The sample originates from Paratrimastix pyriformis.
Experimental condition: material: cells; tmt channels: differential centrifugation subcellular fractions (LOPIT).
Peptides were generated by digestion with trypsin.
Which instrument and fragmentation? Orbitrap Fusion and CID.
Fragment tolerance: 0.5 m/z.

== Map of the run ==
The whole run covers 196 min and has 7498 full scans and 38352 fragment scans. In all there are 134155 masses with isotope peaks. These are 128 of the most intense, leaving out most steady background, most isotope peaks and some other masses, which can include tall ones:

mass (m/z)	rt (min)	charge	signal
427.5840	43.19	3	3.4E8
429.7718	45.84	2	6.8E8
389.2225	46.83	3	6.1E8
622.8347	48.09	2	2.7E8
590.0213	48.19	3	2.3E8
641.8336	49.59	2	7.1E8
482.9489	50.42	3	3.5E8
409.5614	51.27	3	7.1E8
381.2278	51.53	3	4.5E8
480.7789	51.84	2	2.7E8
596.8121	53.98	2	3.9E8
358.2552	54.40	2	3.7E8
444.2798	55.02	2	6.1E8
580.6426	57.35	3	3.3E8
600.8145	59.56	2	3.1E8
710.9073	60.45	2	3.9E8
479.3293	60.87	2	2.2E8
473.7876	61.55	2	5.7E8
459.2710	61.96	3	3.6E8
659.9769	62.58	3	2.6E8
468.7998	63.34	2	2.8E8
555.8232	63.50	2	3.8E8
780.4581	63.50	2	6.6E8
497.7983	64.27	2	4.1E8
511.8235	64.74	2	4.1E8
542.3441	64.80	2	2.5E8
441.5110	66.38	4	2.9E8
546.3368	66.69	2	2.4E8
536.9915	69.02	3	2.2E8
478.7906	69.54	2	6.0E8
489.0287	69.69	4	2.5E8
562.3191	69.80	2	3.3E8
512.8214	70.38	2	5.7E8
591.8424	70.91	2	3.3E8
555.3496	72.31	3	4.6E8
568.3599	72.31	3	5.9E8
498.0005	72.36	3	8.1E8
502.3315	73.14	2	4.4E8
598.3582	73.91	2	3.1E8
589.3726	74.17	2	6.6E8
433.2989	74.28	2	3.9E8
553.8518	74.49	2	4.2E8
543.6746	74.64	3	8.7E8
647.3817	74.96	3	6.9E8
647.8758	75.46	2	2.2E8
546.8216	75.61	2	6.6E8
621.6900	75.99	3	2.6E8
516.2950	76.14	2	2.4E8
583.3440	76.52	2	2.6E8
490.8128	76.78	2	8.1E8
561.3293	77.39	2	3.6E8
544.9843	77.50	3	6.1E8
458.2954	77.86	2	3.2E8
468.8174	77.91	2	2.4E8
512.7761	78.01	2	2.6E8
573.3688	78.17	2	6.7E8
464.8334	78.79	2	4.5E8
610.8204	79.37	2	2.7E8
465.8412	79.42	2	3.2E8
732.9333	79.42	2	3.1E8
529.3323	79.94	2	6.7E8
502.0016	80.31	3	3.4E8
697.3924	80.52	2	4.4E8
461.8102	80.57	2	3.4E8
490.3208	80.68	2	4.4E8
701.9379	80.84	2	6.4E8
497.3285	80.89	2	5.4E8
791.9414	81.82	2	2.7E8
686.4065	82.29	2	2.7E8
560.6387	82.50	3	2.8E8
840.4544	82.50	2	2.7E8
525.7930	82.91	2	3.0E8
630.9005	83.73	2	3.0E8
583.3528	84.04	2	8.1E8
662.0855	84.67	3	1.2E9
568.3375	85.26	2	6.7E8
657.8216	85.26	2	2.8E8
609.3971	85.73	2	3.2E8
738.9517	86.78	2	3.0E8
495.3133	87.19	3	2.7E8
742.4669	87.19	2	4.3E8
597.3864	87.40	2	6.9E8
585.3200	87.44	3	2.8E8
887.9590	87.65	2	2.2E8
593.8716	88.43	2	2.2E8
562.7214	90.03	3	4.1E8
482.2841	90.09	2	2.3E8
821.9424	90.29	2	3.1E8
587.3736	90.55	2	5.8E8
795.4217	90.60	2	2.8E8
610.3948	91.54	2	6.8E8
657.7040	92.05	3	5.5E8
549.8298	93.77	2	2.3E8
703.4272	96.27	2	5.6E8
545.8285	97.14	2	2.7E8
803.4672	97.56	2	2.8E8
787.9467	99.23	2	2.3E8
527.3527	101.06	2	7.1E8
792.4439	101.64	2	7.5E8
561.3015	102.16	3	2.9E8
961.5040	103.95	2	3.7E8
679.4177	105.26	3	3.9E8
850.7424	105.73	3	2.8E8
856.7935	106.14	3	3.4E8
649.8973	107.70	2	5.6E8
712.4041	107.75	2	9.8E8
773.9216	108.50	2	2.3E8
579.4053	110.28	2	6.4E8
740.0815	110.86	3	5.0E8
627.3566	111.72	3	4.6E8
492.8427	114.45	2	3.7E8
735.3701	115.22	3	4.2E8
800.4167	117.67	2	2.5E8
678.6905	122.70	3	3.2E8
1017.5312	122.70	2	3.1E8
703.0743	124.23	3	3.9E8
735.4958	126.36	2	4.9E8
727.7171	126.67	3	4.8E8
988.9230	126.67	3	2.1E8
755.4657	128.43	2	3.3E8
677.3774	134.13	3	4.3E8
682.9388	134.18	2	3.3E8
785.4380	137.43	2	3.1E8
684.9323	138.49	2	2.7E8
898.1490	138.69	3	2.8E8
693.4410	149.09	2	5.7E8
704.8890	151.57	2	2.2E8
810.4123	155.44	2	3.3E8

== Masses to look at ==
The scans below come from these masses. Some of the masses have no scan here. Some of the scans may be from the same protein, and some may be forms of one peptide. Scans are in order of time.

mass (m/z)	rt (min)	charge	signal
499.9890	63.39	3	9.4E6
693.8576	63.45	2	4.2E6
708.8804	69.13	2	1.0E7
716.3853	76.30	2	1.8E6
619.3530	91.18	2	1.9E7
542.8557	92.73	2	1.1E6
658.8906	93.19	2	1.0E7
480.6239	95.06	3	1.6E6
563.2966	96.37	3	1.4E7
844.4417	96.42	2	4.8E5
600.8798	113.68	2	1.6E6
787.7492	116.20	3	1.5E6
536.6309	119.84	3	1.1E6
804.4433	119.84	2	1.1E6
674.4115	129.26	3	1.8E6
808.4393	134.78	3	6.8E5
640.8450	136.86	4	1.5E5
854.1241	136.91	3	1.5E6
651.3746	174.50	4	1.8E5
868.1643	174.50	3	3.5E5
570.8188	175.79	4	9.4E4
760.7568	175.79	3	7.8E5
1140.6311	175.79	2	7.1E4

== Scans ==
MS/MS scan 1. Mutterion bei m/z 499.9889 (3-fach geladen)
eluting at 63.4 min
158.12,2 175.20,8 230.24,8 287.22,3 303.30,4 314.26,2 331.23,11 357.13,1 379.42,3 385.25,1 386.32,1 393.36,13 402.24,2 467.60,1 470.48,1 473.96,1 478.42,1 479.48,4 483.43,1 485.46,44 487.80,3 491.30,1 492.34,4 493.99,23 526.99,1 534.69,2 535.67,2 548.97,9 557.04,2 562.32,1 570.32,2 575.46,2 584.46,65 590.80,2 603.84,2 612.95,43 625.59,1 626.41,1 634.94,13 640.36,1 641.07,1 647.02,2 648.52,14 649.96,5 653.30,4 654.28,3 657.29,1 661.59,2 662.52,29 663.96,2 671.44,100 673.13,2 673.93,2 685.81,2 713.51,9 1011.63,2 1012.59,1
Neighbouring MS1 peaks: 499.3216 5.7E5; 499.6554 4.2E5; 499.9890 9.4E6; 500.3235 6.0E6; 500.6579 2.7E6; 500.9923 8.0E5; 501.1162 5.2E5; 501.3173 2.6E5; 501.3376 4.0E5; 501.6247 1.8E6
Fragment assignments:
  175.20 y_1 +R
  713.51 y_7
  393.36 b_3^2+ +[TMT6plex]-TPK[TMT6plex]
  492.34 b_5^2+ +PT
  548.97 b_6^2+ +L
  612.95 b_8^2+ +AG
  662.52 b_9^2+ +V
  314.26 y_3-NH3
  303.30 a_1
  331.23 y_3 or b_1
  584.46 y_9^2+ or b_7^2+
  493.99 parent-H2O^3+
Candidates:
- [TMT6plex]-TPK[TMT6plex]PTLAGVR (0.99)

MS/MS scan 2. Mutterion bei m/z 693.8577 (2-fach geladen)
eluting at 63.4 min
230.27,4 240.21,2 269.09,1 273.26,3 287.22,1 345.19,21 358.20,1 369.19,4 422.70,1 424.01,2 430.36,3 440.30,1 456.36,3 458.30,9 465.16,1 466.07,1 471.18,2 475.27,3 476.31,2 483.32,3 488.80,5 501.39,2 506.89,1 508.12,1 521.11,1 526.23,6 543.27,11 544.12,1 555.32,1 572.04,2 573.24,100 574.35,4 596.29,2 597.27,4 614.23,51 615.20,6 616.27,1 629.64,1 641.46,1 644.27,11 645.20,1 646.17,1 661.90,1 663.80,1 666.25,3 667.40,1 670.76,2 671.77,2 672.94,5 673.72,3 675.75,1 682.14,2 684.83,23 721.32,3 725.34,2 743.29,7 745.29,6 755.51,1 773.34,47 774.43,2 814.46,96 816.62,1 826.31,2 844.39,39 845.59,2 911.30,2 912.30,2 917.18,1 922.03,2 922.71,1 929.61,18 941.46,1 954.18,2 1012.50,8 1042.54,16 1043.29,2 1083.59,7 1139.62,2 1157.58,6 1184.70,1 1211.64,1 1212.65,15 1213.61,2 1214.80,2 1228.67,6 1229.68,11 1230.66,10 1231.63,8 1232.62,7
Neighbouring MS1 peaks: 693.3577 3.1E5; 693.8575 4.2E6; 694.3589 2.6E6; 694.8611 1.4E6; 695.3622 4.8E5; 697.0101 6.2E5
Fragment assignments:
  543.27 y_5
  614.23 y_6 +A
  743.29 y_7 +E
  814.46 y_8 +A
  929.61 y_9 +D
  1042.54 y_10 +L
  345.19 b_1 +[TMT6plex]-D
  458.30 b_2 +L
  573.24 b_3 +D
  644.27 b_4 +A
  773.34 b_5 +E
  844.39 b_6 +A
  1012.50 b_8 +PA
  1083.59 b_9 +A
  1212.65 b_10 +E
  526.23 y_5-NH3
  597.27 y_6-NH3
  826.31 b_6-H2O
  430.36 a_2
  745.29 a_5
  684.83 parent-H2O^2+
  544.12 y_5 iso1
  574.35 b_3 iso1
  615.20 y_6 iso1
  645.20 b_4 iso1
  774.43 b_5 iso1
  1213.61 b_10 iso1
Candidates:
- [TMT6plex]-DLDAEAPAAER (0.99)

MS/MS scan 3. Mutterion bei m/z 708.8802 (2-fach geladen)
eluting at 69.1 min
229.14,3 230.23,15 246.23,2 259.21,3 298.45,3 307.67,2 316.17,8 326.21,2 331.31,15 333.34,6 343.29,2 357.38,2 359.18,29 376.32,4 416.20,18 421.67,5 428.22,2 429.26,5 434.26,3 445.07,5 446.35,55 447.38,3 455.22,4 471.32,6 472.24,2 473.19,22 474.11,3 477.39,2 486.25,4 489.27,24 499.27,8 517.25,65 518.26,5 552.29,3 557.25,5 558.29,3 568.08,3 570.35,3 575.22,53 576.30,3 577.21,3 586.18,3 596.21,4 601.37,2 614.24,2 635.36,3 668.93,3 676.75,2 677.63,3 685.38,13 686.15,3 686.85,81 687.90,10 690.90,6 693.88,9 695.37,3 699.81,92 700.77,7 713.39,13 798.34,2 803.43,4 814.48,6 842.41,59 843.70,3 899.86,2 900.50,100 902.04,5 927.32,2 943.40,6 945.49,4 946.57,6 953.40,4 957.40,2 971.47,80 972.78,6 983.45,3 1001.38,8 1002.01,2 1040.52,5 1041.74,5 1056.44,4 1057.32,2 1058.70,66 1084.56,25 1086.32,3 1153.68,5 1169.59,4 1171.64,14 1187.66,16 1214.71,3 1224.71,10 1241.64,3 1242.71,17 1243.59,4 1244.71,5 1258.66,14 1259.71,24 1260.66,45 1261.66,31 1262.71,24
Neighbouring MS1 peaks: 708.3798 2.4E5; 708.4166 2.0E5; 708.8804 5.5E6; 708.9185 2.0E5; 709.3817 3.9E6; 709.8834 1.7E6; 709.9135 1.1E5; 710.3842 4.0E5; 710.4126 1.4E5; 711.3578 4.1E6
Fragment assignments:
  246.23 y_2 +AR
  446.35 y_4 +IS
  575.22 y_5 +E
  803.43 y_7 +VE
  900.50 y_8 +P
  1058.70 y_10 +GT
  359.18 b_1 +[TMT6plex]-E
  416.20 b_2 +G
  517.25 b_3 +T
  614.24 b_4 +P
  713.39 b_5 +V
  842.41 b_6 +E
  971.47 b_7 +E
  1084.56 b_8 +I
  1171.64 b_9 +S
  1242.71 b_10 +A
  229.14 y_2-NH3
  316.17 y_3-NH3
  428.22 y_4-H2O
  429.26 y_4-NH3
  557.25 y_5-H2O
  983.45 y_9-H2O
  1040.52 y_10-H2O
  499.27 b_3-H2O
  695.37 b_5-H2O
  953.40 b_7-H2O
  1153.68 b_9-H2O
  1224.71 b_10-H2O
  331.31 a_1
  489.27 a_3
  685.38 a_5
  814.48 a_6
  699.81 parent-H2O^2+
  447.38 y_4 iso1
  518.26 b_3 iso1
  576.30 y_5 iso1
  1243.59 b_10 iso1
Candidates:
- [TMT6plex]-EGTPVEEISAR (0.99)

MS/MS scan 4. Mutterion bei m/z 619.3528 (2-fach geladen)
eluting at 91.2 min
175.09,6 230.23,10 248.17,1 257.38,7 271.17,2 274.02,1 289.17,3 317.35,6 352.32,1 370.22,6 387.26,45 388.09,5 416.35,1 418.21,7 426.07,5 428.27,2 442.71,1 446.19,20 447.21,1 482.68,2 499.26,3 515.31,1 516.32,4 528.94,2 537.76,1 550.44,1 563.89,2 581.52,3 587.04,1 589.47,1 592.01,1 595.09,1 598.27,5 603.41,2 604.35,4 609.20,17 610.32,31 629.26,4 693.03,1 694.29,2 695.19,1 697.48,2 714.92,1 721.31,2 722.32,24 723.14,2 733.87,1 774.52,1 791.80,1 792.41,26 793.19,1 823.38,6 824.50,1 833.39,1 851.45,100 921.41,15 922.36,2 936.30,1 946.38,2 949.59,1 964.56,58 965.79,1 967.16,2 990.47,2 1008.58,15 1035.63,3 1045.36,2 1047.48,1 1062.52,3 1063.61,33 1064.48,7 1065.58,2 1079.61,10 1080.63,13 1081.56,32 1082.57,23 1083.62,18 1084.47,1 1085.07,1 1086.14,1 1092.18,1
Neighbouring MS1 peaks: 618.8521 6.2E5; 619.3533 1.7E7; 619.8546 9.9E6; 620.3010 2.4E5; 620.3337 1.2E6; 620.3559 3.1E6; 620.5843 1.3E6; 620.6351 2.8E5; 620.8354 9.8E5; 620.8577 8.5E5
Fragment assignments:
  175.09 y_1 +R
  387.26 y_3 +LV
  516.32 y_4 +E
  629.26 y_5 +I
  792.41 y_6 +Y
  921.41 y_7 +E
  317.35 b_1 +[TMT6plex]-S
  446.19 b_2 +E
  609.20 b_3 +Y
  722.32 b_4 +I
  851.45 b_5 +E
  964.56 b_6 +L
  1063.61 b_7 +V
  370.22 y_3-NH3
  499.26 y_4-NH3
  428.27 b_2-H2O
  289.17 a_1
  418.21 a_2
  823.38 a_5
  1035.63 a_7
  610.32 parent-H2O^2+
  388.09 y_3 iso1
  447.21 b_2 iso1
  723.14 b_4 iso1
  922.36 y_7 iso1
  1064.48 b_7 iso1
Candidates:
- [TMT6plex]-SEYIELVR (0.99)

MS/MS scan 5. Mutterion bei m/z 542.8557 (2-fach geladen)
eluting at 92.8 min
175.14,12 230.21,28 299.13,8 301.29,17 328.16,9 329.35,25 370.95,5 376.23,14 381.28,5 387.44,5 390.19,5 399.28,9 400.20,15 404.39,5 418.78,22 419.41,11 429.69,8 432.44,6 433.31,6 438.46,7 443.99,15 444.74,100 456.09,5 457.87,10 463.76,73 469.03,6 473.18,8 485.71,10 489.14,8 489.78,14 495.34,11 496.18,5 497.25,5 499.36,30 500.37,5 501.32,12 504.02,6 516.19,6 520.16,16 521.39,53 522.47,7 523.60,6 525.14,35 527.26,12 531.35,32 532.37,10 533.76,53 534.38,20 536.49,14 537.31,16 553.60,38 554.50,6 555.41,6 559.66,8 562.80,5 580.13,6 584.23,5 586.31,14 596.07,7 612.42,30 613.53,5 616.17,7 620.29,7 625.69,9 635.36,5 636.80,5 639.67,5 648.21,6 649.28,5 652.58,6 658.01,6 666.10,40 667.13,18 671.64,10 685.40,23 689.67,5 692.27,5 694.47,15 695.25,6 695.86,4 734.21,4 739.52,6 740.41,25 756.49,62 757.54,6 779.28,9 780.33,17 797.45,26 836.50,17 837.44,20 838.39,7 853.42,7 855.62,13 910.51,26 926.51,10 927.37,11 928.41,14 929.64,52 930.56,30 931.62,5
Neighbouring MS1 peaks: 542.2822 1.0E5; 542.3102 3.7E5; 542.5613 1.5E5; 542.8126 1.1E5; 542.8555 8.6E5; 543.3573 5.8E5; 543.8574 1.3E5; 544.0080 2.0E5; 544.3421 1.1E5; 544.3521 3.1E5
Fragment assignments:
  175.14 y_1 +R
  473.18 y_4 +QGL
  586.31 y_5 +L
  685.40 y_6 +V
  756.49 y_7 +A
  329.35 b_1 +[TMT6plex]-V
  400.20 b_2 +A
  499.36 b_3 +V
  612.42 b_4 +L
  740.41 b_5 +Q
  797.45 b_6 +G
  910.51 b_7 +L
  328.16 y_3-NH3
  739.52 y_7-NH3
  301.29 a_1
  533.76 parent-H2O^2+
  500.37 b_3 iso1
  613.53 b_4 iso1
  757.54 y_7 iso1
Candidates:
- [TMT6plex]-VAVLQGLR (0.90)

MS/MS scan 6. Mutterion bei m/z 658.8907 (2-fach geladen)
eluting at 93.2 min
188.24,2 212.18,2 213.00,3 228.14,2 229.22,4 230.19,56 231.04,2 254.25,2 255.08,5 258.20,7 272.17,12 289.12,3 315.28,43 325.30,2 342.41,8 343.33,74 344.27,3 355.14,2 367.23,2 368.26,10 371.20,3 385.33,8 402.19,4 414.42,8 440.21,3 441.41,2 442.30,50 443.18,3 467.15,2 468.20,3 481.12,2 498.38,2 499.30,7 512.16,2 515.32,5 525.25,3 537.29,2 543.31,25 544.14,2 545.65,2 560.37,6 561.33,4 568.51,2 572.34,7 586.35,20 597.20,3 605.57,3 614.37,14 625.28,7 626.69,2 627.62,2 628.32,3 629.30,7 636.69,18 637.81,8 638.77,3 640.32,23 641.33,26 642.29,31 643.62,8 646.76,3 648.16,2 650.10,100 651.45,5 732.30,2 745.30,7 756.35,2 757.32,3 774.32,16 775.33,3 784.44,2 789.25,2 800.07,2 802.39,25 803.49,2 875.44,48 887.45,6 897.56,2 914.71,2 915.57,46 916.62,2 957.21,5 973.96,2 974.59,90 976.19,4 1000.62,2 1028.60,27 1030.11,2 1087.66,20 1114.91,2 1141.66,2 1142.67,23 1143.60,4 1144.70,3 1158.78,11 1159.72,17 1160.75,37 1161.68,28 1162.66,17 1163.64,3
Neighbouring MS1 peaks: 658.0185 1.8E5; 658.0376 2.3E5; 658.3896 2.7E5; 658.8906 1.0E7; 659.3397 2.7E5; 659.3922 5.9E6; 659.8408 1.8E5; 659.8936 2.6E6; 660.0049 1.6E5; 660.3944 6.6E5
Fragment assignments:
  289.12 y_2 +NR
  402.19 y_3 +L
  572.34 y_5 +GL
  774.32 y_7 +DS
  875.44 y_8 +T
  974.59 y_9 +V
  343.33 b_1 +[TMT6plex]-I
  442.30 b_2 +V
  543.31 b_3 +T
  802.39 b_6 +DSG
  915.57 b_7 +L
  1028.60 b_8 +L
  1142.67 b_9 +N
  272.17 y_2-NH3
  498.38 y_4-NH3
  642.29 y_6-NH3
  756.35 y_7-H2O
  757.32 y_7-NH3
  525.25 b_3-H2O
  640.32 b_4-H2O
  784.44 b_6-H2O
  315.28 a_1
  641.33 y_6-H2O or b_4-NH3
  650.10 parent-H2O^2+
  443.18 b_2 iso1
  544.14 b_3 iso1
  775.33 y_7 iso1
  803.49 b_6 iso1
  916.62 b_7 iso1
  1143.60 b_9 iso1
Candidates:
- [TMT6plex]-IVTDSGLLNR (0.99)

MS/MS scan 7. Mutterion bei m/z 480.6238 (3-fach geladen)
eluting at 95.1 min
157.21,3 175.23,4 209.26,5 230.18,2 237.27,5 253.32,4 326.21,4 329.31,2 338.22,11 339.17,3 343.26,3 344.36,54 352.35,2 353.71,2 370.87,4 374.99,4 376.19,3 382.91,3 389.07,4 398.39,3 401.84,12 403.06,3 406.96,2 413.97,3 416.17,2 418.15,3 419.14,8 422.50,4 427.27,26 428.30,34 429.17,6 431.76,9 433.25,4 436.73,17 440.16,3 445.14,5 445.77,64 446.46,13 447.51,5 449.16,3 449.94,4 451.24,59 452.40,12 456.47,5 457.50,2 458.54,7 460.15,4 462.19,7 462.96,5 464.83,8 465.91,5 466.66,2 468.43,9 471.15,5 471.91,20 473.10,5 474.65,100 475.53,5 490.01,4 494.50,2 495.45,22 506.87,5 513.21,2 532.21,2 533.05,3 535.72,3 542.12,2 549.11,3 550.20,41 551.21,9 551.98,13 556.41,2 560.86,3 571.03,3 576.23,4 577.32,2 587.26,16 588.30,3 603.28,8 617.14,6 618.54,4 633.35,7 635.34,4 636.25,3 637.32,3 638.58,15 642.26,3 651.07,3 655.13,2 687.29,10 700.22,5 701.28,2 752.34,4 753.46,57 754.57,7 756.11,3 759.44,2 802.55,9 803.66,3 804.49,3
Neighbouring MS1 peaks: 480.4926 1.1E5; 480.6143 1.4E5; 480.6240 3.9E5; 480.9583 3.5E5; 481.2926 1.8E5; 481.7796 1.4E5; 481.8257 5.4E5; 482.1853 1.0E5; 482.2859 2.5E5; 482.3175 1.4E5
Fragment assignments:
  338.22 y_2 +YR
  451.24 y_3 +L
  550.20 y_4 +V
  687.29 y_5 +H
  344.36 y_5^2+
  802.55 y_6 +D
  401.84 y_6^2+
  329.31 b_1 +[TMT6plex]-V
  428.30 b_2 +V
  638.58 b_4 +PL
  753.46 b_5 +D
  445.77 b_6^2+ +H
  495.45 b_7^2+ +V
  551.98 b_8^2+ +L
  436.73 b_6-H2O^2+
  474.65 parent-H2O^3+
  429.17 b_2 iso1
  452.40 y_3 iso1
  551.21 y_4 iso1
  754.57 b_5 iso1
  803.66 y_6 iso1
Candidates:
- [TMT6plex]-VVPLDHVLYR (0.99)

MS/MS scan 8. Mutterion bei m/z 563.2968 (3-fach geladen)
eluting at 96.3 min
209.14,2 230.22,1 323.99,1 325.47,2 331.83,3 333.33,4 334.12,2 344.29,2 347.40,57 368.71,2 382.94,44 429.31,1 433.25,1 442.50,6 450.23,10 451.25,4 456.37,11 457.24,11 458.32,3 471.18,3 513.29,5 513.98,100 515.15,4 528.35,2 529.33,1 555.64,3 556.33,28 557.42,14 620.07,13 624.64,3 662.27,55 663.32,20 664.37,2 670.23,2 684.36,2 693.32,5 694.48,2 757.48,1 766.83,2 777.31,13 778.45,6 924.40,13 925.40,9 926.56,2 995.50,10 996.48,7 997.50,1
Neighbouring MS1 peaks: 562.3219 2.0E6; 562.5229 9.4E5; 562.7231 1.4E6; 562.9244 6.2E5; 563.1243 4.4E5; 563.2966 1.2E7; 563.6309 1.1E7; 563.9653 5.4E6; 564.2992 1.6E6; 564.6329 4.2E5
Fragment assignments:
  450.23 y_3 +QFR
  662.27 y_5 +PD
  331.83 y_5^2+
  777.31 y_6 +D
  924.40 y_7 +F
  995.50 y_8 +A
  344.29 b_1 +[TMT6plex]-N
  457.24 b_2 +I
  556.33 b_3 +V
  693.32 b_4 +H
  347.40 b_4^2+
  382.94 b_5^2+ +A
  456.37 b_6^2+ +F
  513.98 b_7^2+ +D
  620.07 b_9^2+ +PD
  451.25 y_3 iso1
  458.32 b_2 iso1
  557.42 b_3 iso1
  663.32 y_5 iso1
  694.48 b_4 iso1
  778.45 y_6 iso1
  925.40 y_7 iso1
  996.48 y_8 iso1
Candidates:
- [TMT6plex]-NIVHAFDPDQFR (0.99)

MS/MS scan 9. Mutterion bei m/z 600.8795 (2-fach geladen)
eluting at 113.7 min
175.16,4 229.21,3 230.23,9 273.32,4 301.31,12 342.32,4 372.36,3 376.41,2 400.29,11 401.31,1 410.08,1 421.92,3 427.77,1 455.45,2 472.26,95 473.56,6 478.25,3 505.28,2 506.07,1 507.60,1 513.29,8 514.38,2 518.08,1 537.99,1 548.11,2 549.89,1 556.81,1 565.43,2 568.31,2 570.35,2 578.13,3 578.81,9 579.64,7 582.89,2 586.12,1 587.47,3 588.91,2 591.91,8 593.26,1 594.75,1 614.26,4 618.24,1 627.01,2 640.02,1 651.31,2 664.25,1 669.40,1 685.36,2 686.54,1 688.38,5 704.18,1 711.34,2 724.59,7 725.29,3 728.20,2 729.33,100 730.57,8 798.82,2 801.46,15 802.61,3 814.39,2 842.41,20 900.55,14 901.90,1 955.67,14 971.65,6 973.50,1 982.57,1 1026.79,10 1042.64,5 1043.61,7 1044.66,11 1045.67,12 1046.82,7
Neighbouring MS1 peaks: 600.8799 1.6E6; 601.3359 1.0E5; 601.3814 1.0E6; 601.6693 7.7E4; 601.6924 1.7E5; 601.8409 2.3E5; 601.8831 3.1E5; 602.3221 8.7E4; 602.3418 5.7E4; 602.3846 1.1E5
Fragment assignments:
  175.16 y_1 +R
  472.26 y_4 +ILA
  587.47 y_5 +D
  688.38 y_6 +T
  801.46 y_7 +L
  900.55 y_8 +V
  301.31 b_1 +[TMT6plex]-A
  400.29 b_2 +V
  513.29 b_3 +L
  614.26 b_4 +T
  729.33 b_5 +D
  842.41 b_6 +I
  955.67 b_7 +L
  1026.79 b_8 +A
  229.21 y_2-NH3
  570.35 y_5-NH3
  711.34 b_5-H2O
  273.32 a_1
  372.36 a_2
  591.91 parent-H2O^2+
  401.31 b_2 iso1
  514.38 b_3 iso1
  802.61 y_7 iso1
Candidates:
- [TMT6plex]-AVLTDILAR (0.99)

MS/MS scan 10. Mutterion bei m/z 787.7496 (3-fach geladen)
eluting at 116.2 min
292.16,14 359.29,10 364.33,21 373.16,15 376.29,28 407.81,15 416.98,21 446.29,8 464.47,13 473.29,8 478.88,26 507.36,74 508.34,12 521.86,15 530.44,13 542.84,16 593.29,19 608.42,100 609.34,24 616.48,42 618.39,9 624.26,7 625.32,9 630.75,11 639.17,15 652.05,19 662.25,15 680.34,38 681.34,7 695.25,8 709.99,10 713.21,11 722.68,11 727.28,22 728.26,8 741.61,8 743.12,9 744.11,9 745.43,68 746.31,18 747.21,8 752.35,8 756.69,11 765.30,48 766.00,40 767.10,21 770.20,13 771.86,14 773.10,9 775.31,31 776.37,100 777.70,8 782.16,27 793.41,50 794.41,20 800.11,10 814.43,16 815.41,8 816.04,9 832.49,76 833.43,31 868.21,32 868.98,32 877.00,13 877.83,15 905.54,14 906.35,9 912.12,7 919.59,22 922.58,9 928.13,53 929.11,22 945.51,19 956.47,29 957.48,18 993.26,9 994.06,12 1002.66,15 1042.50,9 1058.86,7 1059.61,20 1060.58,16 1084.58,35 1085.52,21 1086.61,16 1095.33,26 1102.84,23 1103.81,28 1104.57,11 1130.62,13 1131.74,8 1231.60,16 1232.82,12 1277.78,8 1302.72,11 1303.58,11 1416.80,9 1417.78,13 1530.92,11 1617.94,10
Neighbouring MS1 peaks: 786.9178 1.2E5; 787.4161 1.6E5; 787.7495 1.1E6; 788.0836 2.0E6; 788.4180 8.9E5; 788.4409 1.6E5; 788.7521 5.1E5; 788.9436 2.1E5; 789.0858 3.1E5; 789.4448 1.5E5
Fragment assignments:
  376.29 y_1 +K[TMT6plex]
  507.36 y_2 +M
  608.42 y_3 +T
  745.43 y_4 +H
  832.49 y_5 +S
  416.98 y_5^2+
  945.51 y_6 +L
  473.29 y_6^2+
  1059.61 y_7 +N
  530.44 y_7^2+
  1130.62 y_8 +A
  1277.78 y_9 +F
  593.29 b_3 +[TMT6plex]-EYA
  680.34 b_4 +S
  793.41 b_5 +I
  956.47 b_6 +Y
  1084.58 b_7 +Q
  1231.60 b_8 +F
  616.48 b_8^2+
  1302.72 b_9 +A
  652.05 b_9^2+
  1416.80 b_10 +N
  765.30 b_11^2+ +L
  928.13 b_14^2+ +SHT
  814.43 y_5-H2O
  800.11 b_12-H2O^2+
  359.29 b_1 or y_1-NH3
  508.34 y_2 iso1
  609.34 y_3 iso1
  681.34 b_4 iso1
  746.31 y_4 iso1
  794.41 b_5 iso1
  833.43 y_5 iso1
  957.48 b_6 iso1
  1060.58 y_7 iso1
  1085.52 b_7 iso1
  1131.74 y_8 iso1
  1303.58 b_9 iso1
Candidates:
- [TMT6plex]-EYASIYQFANLSHTMK[TMT6plex] (0.99)

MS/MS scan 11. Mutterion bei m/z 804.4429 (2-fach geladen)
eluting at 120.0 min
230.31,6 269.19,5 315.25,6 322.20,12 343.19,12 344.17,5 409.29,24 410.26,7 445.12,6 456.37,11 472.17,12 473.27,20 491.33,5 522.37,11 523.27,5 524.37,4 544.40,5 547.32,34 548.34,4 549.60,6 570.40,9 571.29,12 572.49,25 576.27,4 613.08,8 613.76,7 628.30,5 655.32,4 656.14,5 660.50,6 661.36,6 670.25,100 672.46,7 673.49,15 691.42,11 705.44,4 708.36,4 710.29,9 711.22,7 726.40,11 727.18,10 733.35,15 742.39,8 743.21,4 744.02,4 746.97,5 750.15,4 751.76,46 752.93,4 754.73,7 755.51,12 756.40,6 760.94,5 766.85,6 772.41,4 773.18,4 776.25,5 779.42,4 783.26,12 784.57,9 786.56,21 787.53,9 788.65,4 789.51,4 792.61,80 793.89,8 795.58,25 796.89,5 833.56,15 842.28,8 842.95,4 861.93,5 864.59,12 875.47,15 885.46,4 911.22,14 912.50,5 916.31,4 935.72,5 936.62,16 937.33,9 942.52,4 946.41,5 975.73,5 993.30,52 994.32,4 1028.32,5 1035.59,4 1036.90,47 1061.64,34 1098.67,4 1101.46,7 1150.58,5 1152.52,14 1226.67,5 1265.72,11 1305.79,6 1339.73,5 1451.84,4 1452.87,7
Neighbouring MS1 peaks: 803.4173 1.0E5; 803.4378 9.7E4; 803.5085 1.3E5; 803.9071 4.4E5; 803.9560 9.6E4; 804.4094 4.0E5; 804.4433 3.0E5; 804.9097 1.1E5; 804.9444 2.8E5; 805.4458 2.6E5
Fragment assignments:
  547.32 y_4
  1152.52 y_10
  1265.72 y_11 +I
  343.19 b_1 +[TMT6plex]-L
  456.37 b_2 +I
  570.40 b_3 +N
  1061.64 b_8
  1305.79 b_10 +LM
  786.56 b_5-H2O
  315.25 a_1
  705.44 a_4
  733.35 y_6 or b_4
  875.47 b_6 or y_8
  795.58 parent-H2O^2+
  548.34 y_4 iso1
Candidates:
- [TMT6plex]-LINYAAADLMQR (0.99)

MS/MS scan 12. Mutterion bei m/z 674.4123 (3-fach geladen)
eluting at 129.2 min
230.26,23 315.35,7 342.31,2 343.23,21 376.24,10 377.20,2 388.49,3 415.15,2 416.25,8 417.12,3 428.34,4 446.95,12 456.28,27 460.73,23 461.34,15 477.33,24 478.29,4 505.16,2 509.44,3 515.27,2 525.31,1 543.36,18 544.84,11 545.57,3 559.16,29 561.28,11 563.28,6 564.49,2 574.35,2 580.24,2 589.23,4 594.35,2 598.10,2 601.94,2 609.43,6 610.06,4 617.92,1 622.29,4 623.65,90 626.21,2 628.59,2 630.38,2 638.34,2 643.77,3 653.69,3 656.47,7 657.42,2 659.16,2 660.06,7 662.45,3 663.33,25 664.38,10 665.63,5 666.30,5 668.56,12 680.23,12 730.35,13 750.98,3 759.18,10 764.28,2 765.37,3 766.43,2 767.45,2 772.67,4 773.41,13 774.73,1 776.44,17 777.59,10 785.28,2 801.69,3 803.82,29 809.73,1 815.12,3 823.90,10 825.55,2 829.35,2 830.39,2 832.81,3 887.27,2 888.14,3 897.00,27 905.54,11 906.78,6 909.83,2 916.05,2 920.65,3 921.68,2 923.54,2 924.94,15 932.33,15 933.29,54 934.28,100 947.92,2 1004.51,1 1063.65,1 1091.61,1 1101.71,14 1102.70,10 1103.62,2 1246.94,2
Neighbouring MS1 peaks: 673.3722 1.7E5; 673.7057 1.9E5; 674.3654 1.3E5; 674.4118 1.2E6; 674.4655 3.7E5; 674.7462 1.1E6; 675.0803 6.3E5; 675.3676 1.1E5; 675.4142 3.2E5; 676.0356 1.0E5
Fragment assignments:
  376.24 y_1 +K[TMT6plex]
  477.33 y_2 +T
  663.33 y_3 +W
  776.44 y_4 +L
  905.54 y_5 +E
  1101.71 y_7 +PV
  730.35 y_8^2+ +K[TMT6plex]
  803.82 y_9^2+ +F
  416.25 b_1 +[TMT6plex]-W
  563.28 b_2 +F
  920.65 b_3 +K[TMT6plex]
  460.73 b_3^2+
  509.44 b_4^2+ +P
  559.16 b_5^2+ +V
  623.65 b_6^2+ +E
  680.23 b_7^2+ +L
  773.41 b_8^2+ +W
  823.90 b_9^2+ +T
  668.56 parent-H2O^3+
  377.20 y_1 iso1
  417.12 b_1 iso1
  478.29 y_2 iso1
  664.38 y_3 iso1
  777.59 y_4 iso1
  921.68 b_3 iso1
  1102.70 y_7 iso1
Candidates:
- [TMT6plex]-WFK[TMT6plex]PVELWTK[TMT6plex] (0.99)

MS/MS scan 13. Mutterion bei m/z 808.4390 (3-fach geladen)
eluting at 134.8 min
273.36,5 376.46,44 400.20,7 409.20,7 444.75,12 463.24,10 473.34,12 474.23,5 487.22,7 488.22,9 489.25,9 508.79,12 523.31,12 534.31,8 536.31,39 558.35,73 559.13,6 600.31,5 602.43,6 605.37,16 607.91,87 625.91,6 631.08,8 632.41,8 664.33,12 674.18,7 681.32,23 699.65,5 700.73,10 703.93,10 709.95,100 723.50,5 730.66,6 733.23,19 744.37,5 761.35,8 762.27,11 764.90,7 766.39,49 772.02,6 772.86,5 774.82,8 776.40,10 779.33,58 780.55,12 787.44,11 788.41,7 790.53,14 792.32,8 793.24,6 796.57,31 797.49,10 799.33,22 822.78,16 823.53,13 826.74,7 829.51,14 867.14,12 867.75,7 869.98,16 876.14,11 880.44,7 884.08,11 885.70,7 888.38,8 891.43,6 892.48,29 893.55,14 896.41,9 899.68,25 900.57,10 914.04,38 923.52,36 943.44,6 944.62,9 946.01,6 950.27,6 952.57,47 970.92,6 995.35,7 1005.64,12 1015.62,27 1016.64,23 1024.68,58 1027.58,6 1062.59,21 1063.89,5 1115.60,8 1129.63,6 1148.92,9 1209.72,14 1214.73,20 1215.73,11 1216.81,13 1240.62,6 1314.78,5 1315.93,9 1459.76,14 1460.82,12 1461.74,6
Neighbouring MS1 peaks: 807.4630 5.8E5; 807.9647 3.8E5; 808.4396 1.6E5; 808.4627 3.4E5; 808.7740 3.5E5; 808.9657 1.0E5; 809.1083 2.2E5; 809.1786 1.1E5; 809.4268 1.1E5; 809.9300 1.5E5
Fragment assignments:
  376.46 y_1 +K[TMT6plex]
  536.31 y_2 +C[Carbamidomethyl]
  664.33 y_3 +Q
  779.33 y_4 +D
  892.48 y_5 +I
  1005.64 y_6 +L
  1062.59 y_7 +G
  1209.72 y_8 +F
  605.37 y_8^2+
  896.41 y_15^2+
  632.41 b_4
  508.79 b_9^2+
  1115.60 b_10 +V
  558.35 b_10^2+
  1214.73 b_11 +V
  607.91 b_11^2+
  681.32 b_12^2+ +F
  709.95 b_13^2+ +G
  766.39 b_14^2+ +L
  880.44 b_16^2+ +ID
  944.62 b_17^2+ +Q
  1024.68 b_18^2+ +C[Carbamidomethyl]
  1015.62 b_18-H2O^2+
  893.55 y_5 iso1
  1215.73 b_11 iso1
Candidates:
- [TMT6plex]-TATEAGGAQVVFGLIDQC[Carbamidomethyl]K[TMT6plex] (0.99)

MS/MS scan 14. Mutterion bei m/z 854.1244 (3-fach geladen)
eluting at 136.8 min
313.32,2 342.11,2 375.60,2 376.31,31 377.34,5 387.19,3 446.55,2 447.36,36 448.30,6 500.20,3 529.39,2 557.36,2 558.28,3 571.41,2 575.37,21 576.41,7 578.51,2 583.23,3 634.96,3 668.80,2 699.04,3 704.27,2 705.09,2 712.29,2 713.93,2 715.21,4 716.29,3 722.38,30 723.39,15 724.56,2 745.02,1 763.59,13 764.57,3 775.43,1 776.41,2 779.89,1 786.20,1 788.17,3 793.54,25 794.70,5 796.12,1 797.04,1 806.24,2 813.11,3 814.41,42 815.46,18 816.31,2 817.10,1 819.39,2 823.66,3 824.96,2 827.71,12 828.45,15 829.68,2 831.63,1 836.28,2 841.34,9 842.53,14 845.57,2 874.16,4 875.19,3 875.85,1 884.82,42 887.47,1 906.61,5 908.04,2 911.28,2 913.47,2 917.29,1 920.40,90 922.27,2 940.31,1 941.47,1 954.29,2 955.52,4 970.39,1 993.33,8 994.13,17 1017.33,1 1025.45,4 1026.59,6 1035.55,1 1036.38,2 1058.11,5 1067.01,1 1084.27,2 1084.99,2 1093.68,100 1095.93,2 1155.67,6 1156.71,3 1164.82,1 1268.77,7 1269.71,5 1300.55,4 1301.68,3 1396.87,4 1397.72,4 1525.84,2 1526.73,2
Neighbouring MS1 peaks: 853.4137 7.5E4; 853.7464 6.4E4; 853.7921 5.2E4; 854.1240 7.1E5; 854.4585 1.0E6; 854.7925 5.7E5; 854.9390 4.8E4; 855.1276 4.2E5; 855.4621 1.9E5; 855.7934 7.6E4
Fragment assignments:
  376.31 y_1 +K[TMT6plex]
  447.36 y_2 +A
  575.37 y_3 +Q
  722.38 y_4 +F
  793.54 y_5 +A
  906.61 y_6 +I
  874.16 y_13^2+
  529.39 b_3 +[TMT6plex]-ALD
  814.41 b_6 +GEV
  1026.59 b_8 +PD
  1155.67 b_9 +E
  578.51 b_9^2+
  1268.77 b_10 +L
  634.96 b_10^2+
  1396.87 b_11 +Q
  699.04 b_11^2+
  1525.84 b_12 +E
  763.59 b_12^2+
  827.71 b_13^2+ +E
  884.82 b_14^2+ +I
  920.40 b_15^2+ +A
  993.33 b_16^2+ +F
  557.36 y_3-H2O
  1084.27 b_18-H2O^2+
  377.34 y_1 iso1
  448.30 y_2 iso1
  576.41 y_3 iso1
  723.39 y_4 iso1
  794.70 y_5 iso1
  815.46 b_6 iso1
  1156.71 b_9 iso1
  1269.71 b_10 iso1
  1397.72 b_11 iso1
  1526.73 b_12 iso1
Candidates:
- [TMT6plex]-ALDGEVPDELQEEIAFQAK[TMT6plex] (0.99)

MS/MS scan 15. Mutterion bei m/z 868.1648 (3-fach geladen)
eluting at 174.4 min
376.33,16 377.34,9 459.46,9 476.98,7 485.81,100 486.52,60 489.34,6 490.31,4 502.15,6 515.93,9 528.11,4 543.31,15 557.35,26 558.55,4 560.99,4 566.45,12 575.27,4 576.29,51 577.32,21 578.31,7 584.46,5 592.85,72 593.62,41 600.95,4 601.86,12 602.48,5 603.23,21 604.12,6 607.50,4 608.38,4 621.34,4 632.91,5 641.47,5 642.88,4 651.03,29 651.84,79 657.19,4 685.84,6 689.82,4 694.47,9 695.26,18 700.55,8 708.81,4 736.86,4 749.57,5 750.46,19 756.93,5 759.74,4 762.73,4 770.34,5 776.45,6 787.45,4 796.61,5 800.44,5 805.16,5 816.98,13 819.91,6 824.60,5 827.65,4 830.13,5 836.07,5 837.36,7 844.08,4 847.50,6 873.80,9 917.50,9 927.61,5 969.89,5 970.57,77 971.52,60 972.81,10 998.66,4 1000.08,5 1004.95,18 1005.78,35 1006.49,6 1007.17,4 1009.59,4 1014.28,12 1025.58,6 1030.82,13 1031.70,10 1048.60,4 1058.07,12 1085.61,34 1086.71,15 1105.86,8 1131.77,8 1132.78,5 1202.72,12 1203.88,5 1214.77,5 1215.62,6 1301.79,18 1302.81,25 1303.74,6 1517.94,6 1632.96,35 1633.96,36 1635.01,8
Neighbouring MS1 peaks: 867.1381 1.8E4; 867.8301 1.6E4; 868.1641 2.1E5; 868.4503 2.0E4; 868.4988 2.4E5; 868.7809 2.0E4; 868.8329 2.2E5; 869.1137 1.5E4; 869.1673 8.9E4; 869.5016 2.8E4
Fragment assignments:
  376.33 y_1 +K[TMT6plex]
  489.34 y_2 +I
  576.29 y_3 +S
  873.80 y_6 +PSI
  970.57 y_7 +P
  485.81 y_7^2+
  1085.61 y_8 +D
  1214.77 y_9 +E
  917.50 b_6
  459.46 b_6^2+
  1030.82 b_7 +I
  515.93 b_7^2+
  1131.77 b_8 +T
  566.45 b_8^2+
  1202.72 b_9 +A
  601.86 b_9^2+
  695.26 b_11^2+ +VS
  1517.94 b_12 +E
  1632.96 b_13 +D
  816.98 b_13^2+
  1014.28 b_17^2+
  750.46 b_12-H2O^2+
  543.31 b_3-H2O or y_8^2+
  651.84 y_10^2+ or b_10^2+
  1301.79 y_10 or b_10
  577.32 y_3 iso1
  971.52 y_7 iso1
  1031.70 b_7 iso1
  1086.71 y_8 iso1
  1132.78 b_8 iso1
  1203.88 b_9 iso1
  1633.96 b_13 iso1
Candidates:
- [TMT6plex]-AIFDQLITAVSEDPPSISIK[TMT6plex] (0.99)

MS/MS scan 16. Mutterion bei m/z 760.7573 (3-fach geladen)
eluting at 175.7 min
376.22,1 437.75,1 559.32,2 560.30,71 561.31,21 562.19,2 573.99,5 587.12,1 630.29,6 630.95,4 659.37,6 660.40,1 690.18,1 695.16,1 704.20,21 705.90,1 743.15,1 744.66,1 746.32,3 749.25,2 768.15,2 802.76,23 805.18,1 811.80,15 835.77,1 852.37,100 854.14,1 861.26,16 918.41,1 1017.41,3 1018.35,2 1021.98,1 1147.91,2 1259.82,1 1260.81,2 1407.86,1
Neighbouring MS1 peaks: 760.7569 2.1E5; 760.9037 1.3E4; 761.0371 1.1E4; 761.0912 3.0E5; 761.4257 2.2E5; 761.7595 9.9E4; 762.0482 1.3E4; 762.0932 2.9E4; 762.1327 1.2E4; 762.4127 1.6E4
Fragment assignments:
  560.30 y_3 +PSK[TMT6plex]
  659.37 y_4 +V
  746.32 y_5 +S
  1017.41 b_7
  573.99 b_8^2+ +E
  630.29 b_9^2+ +L
  704.20 b_10^2+ +F
  811.80 b_12^2+ +QS
  852.37 b_13-H2O^2+
  802.76 b_12-H2O^2+ or b_12-NH3^2+
  861.26 b_13^2+ or y_13-NH3^2+
  561.31 y_3 iso1
  660.40 y_4 iso1
  1018.35 b_7 iso1
Candidates:
- [TMT6plex]-TDPFDLVELFQSVPSK[TMT6plex] (0.99)

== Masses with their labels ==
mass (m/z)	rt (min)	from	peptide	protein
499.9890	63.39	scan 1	[TMT6plex]-TPK[TMT6plex]PTLAGVR	EIF5-mimic protein (A0ABQ8UFZ7)
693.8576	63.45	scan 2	[TMT6plex]-DLDAEAPAAER	RING-type E3 ubiquitin transferase (A0ABQ8UZ66)
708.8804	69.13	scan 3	[TMT6plex]-EGTPVEEISAR	EIF5-mimic protein (A0ABQ8UFZ7)
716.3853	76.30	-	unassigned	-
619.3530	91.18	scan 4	[TMT6plex]-SEYIELVR	EIF5-mimic protein (A0ABQ8UFZ7)
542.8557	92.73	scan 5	[TMT6plex]-VAVLQGLR	Condensin-2 complex subunit G2 (A0ABQ8UIQ1)
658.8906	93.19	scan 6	[TMT6plex]-IVTDSGLLNR	EIF5-mimic protein (A0ABQ8UFZ7)
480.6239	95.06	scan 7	[TMT6plex]-VVPLDHVLYR	Condensin-2 complex subunit G2 (A0ABQ8UIQ1)
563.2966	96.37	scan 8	[TMT6plex]-NIVHAFDPDQFR	EIF5-mimic protein (A0ABQ8UFZ7)
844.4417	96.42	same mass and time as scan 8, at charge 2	[TMT6plex]-NIVHAFDPDQFR	EIF5-mimic protein (A0ABQ8UFZ7)
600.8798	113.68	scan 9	[TMT6plex]-AVLTDILAR	EIF5-mimic protein (A0ABQ8UFZ7)
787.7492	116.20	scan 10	[TMT6plex]-EYASIYQFANLSHTMK[TMT6plex]	Pre-rRNA-processing protein TSR1 (A0ABQ8UDH2)
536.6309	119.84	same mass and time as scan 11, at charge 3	[TMT6plex]-LINYAAADLMQR	RING-type E3 ubiquitin transferase (A0ABQ8UZ66)
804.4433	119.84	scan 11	[TMT6plex]-LINYAAADLMQR	RING-type E3 ubiquitin transferase (A0ABQ8UZ66)
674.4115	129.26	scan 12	[TMT6plex]-WFK[TMT6plex]PVELWTK[TMT6plex]	Pre-rRNA-processing protein TSR1 (A0ABQ8UDH2)
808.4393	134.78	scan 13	[TMT6plex]-TATEAGGAQVVFGLIDQC[Carbamidomethyl]K[TMT6plex]	RWD domain-containing protein (A0ABQ8UR28)
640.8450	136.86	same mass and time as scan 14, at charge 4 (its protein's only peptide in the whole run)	[TMT6plex]-ALDGEVPDELQEEIAFQAK[TMT6plex]	Williams-beuren syndrome critical region protein (A0ABQ8UDF0) (rests on one peptide)
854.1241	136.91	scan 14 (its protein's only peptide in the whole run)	[TMT6plex]-ALDGEVPDELQEEIAFQAK[TMT6plex]	Williams-beuren syndrome critical region protein (A0ABQ8UDF0) (rests on one peptide)
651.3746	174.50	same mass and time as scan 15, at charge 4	[TMT6plex]-AIFDQLITAVSEDPPSISIK[TMT6plex]	RWD domain-containing protein (A0ABQ8UR28)
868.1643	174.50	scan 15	[TMT6plex]-AIFDQLITAVSEDPPSISIK[TMT6plex]	RWD domain-containing protein (A0ABQ8UR28)
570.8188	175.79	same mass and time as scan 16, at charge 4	[TMT6plex]-TDPFDLVELFQSVPSK[TMT6plex]	Condensin-2 complex subunit G2 (A0ABQ8UIQ1)
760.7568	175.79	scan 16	[TMT6plex]-TDPFDLVELFQSVPSK[TMT6plex]	Condensin-2 complex subunit G2 (A0ABQ8UIQ1)
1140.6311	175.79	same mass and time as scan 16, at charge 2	[TMT6plex]-TDPFDLVELFQSVPSK[TMT6plex]	Condensin-2 complex subunit G2 (A0ABQ8UIQ1)

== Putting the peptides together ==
- Scans 1, 3, 4, 6, 8 and 9: 6 peptides of EIF5-mimic protein (PAPYR_8504, A0ABQ8UFZ7). These scans cover residues 6-15, 22-42, 115-122, 213-222 and 275-285 of its 485 residues.
- Scans 2 and 11: 2 peptides of RING-type E3 ubiquitin transferase (PAPYR_300, A0ABQ8UZ66). These scans cover residues 928-939 and 980-990 of its 1088 residues.
- Scans 5, 7 and 16: 3 peptides of Condensin-2 complex subunit G2 (PAPYR_7994, A0ABQ8UIQ1). These scans cover residues 29-44, 472-479 and 531-540 of its 1110 residues.
- Scans 10 and 12: 2 peptides of Pre-rRNA-processing protein TSR1 (PAPYR_7241, A0ABQ8UDH2). These scans cover residues 241-256 and 543-552 of its 648 residues.
- Scans 13 and 15: 2 peptides of RWD domain-containing protein (PAPYR_2756, A0ABQ8UR28). These scans cover residues 14-33 and 91-109 of its 324 residues.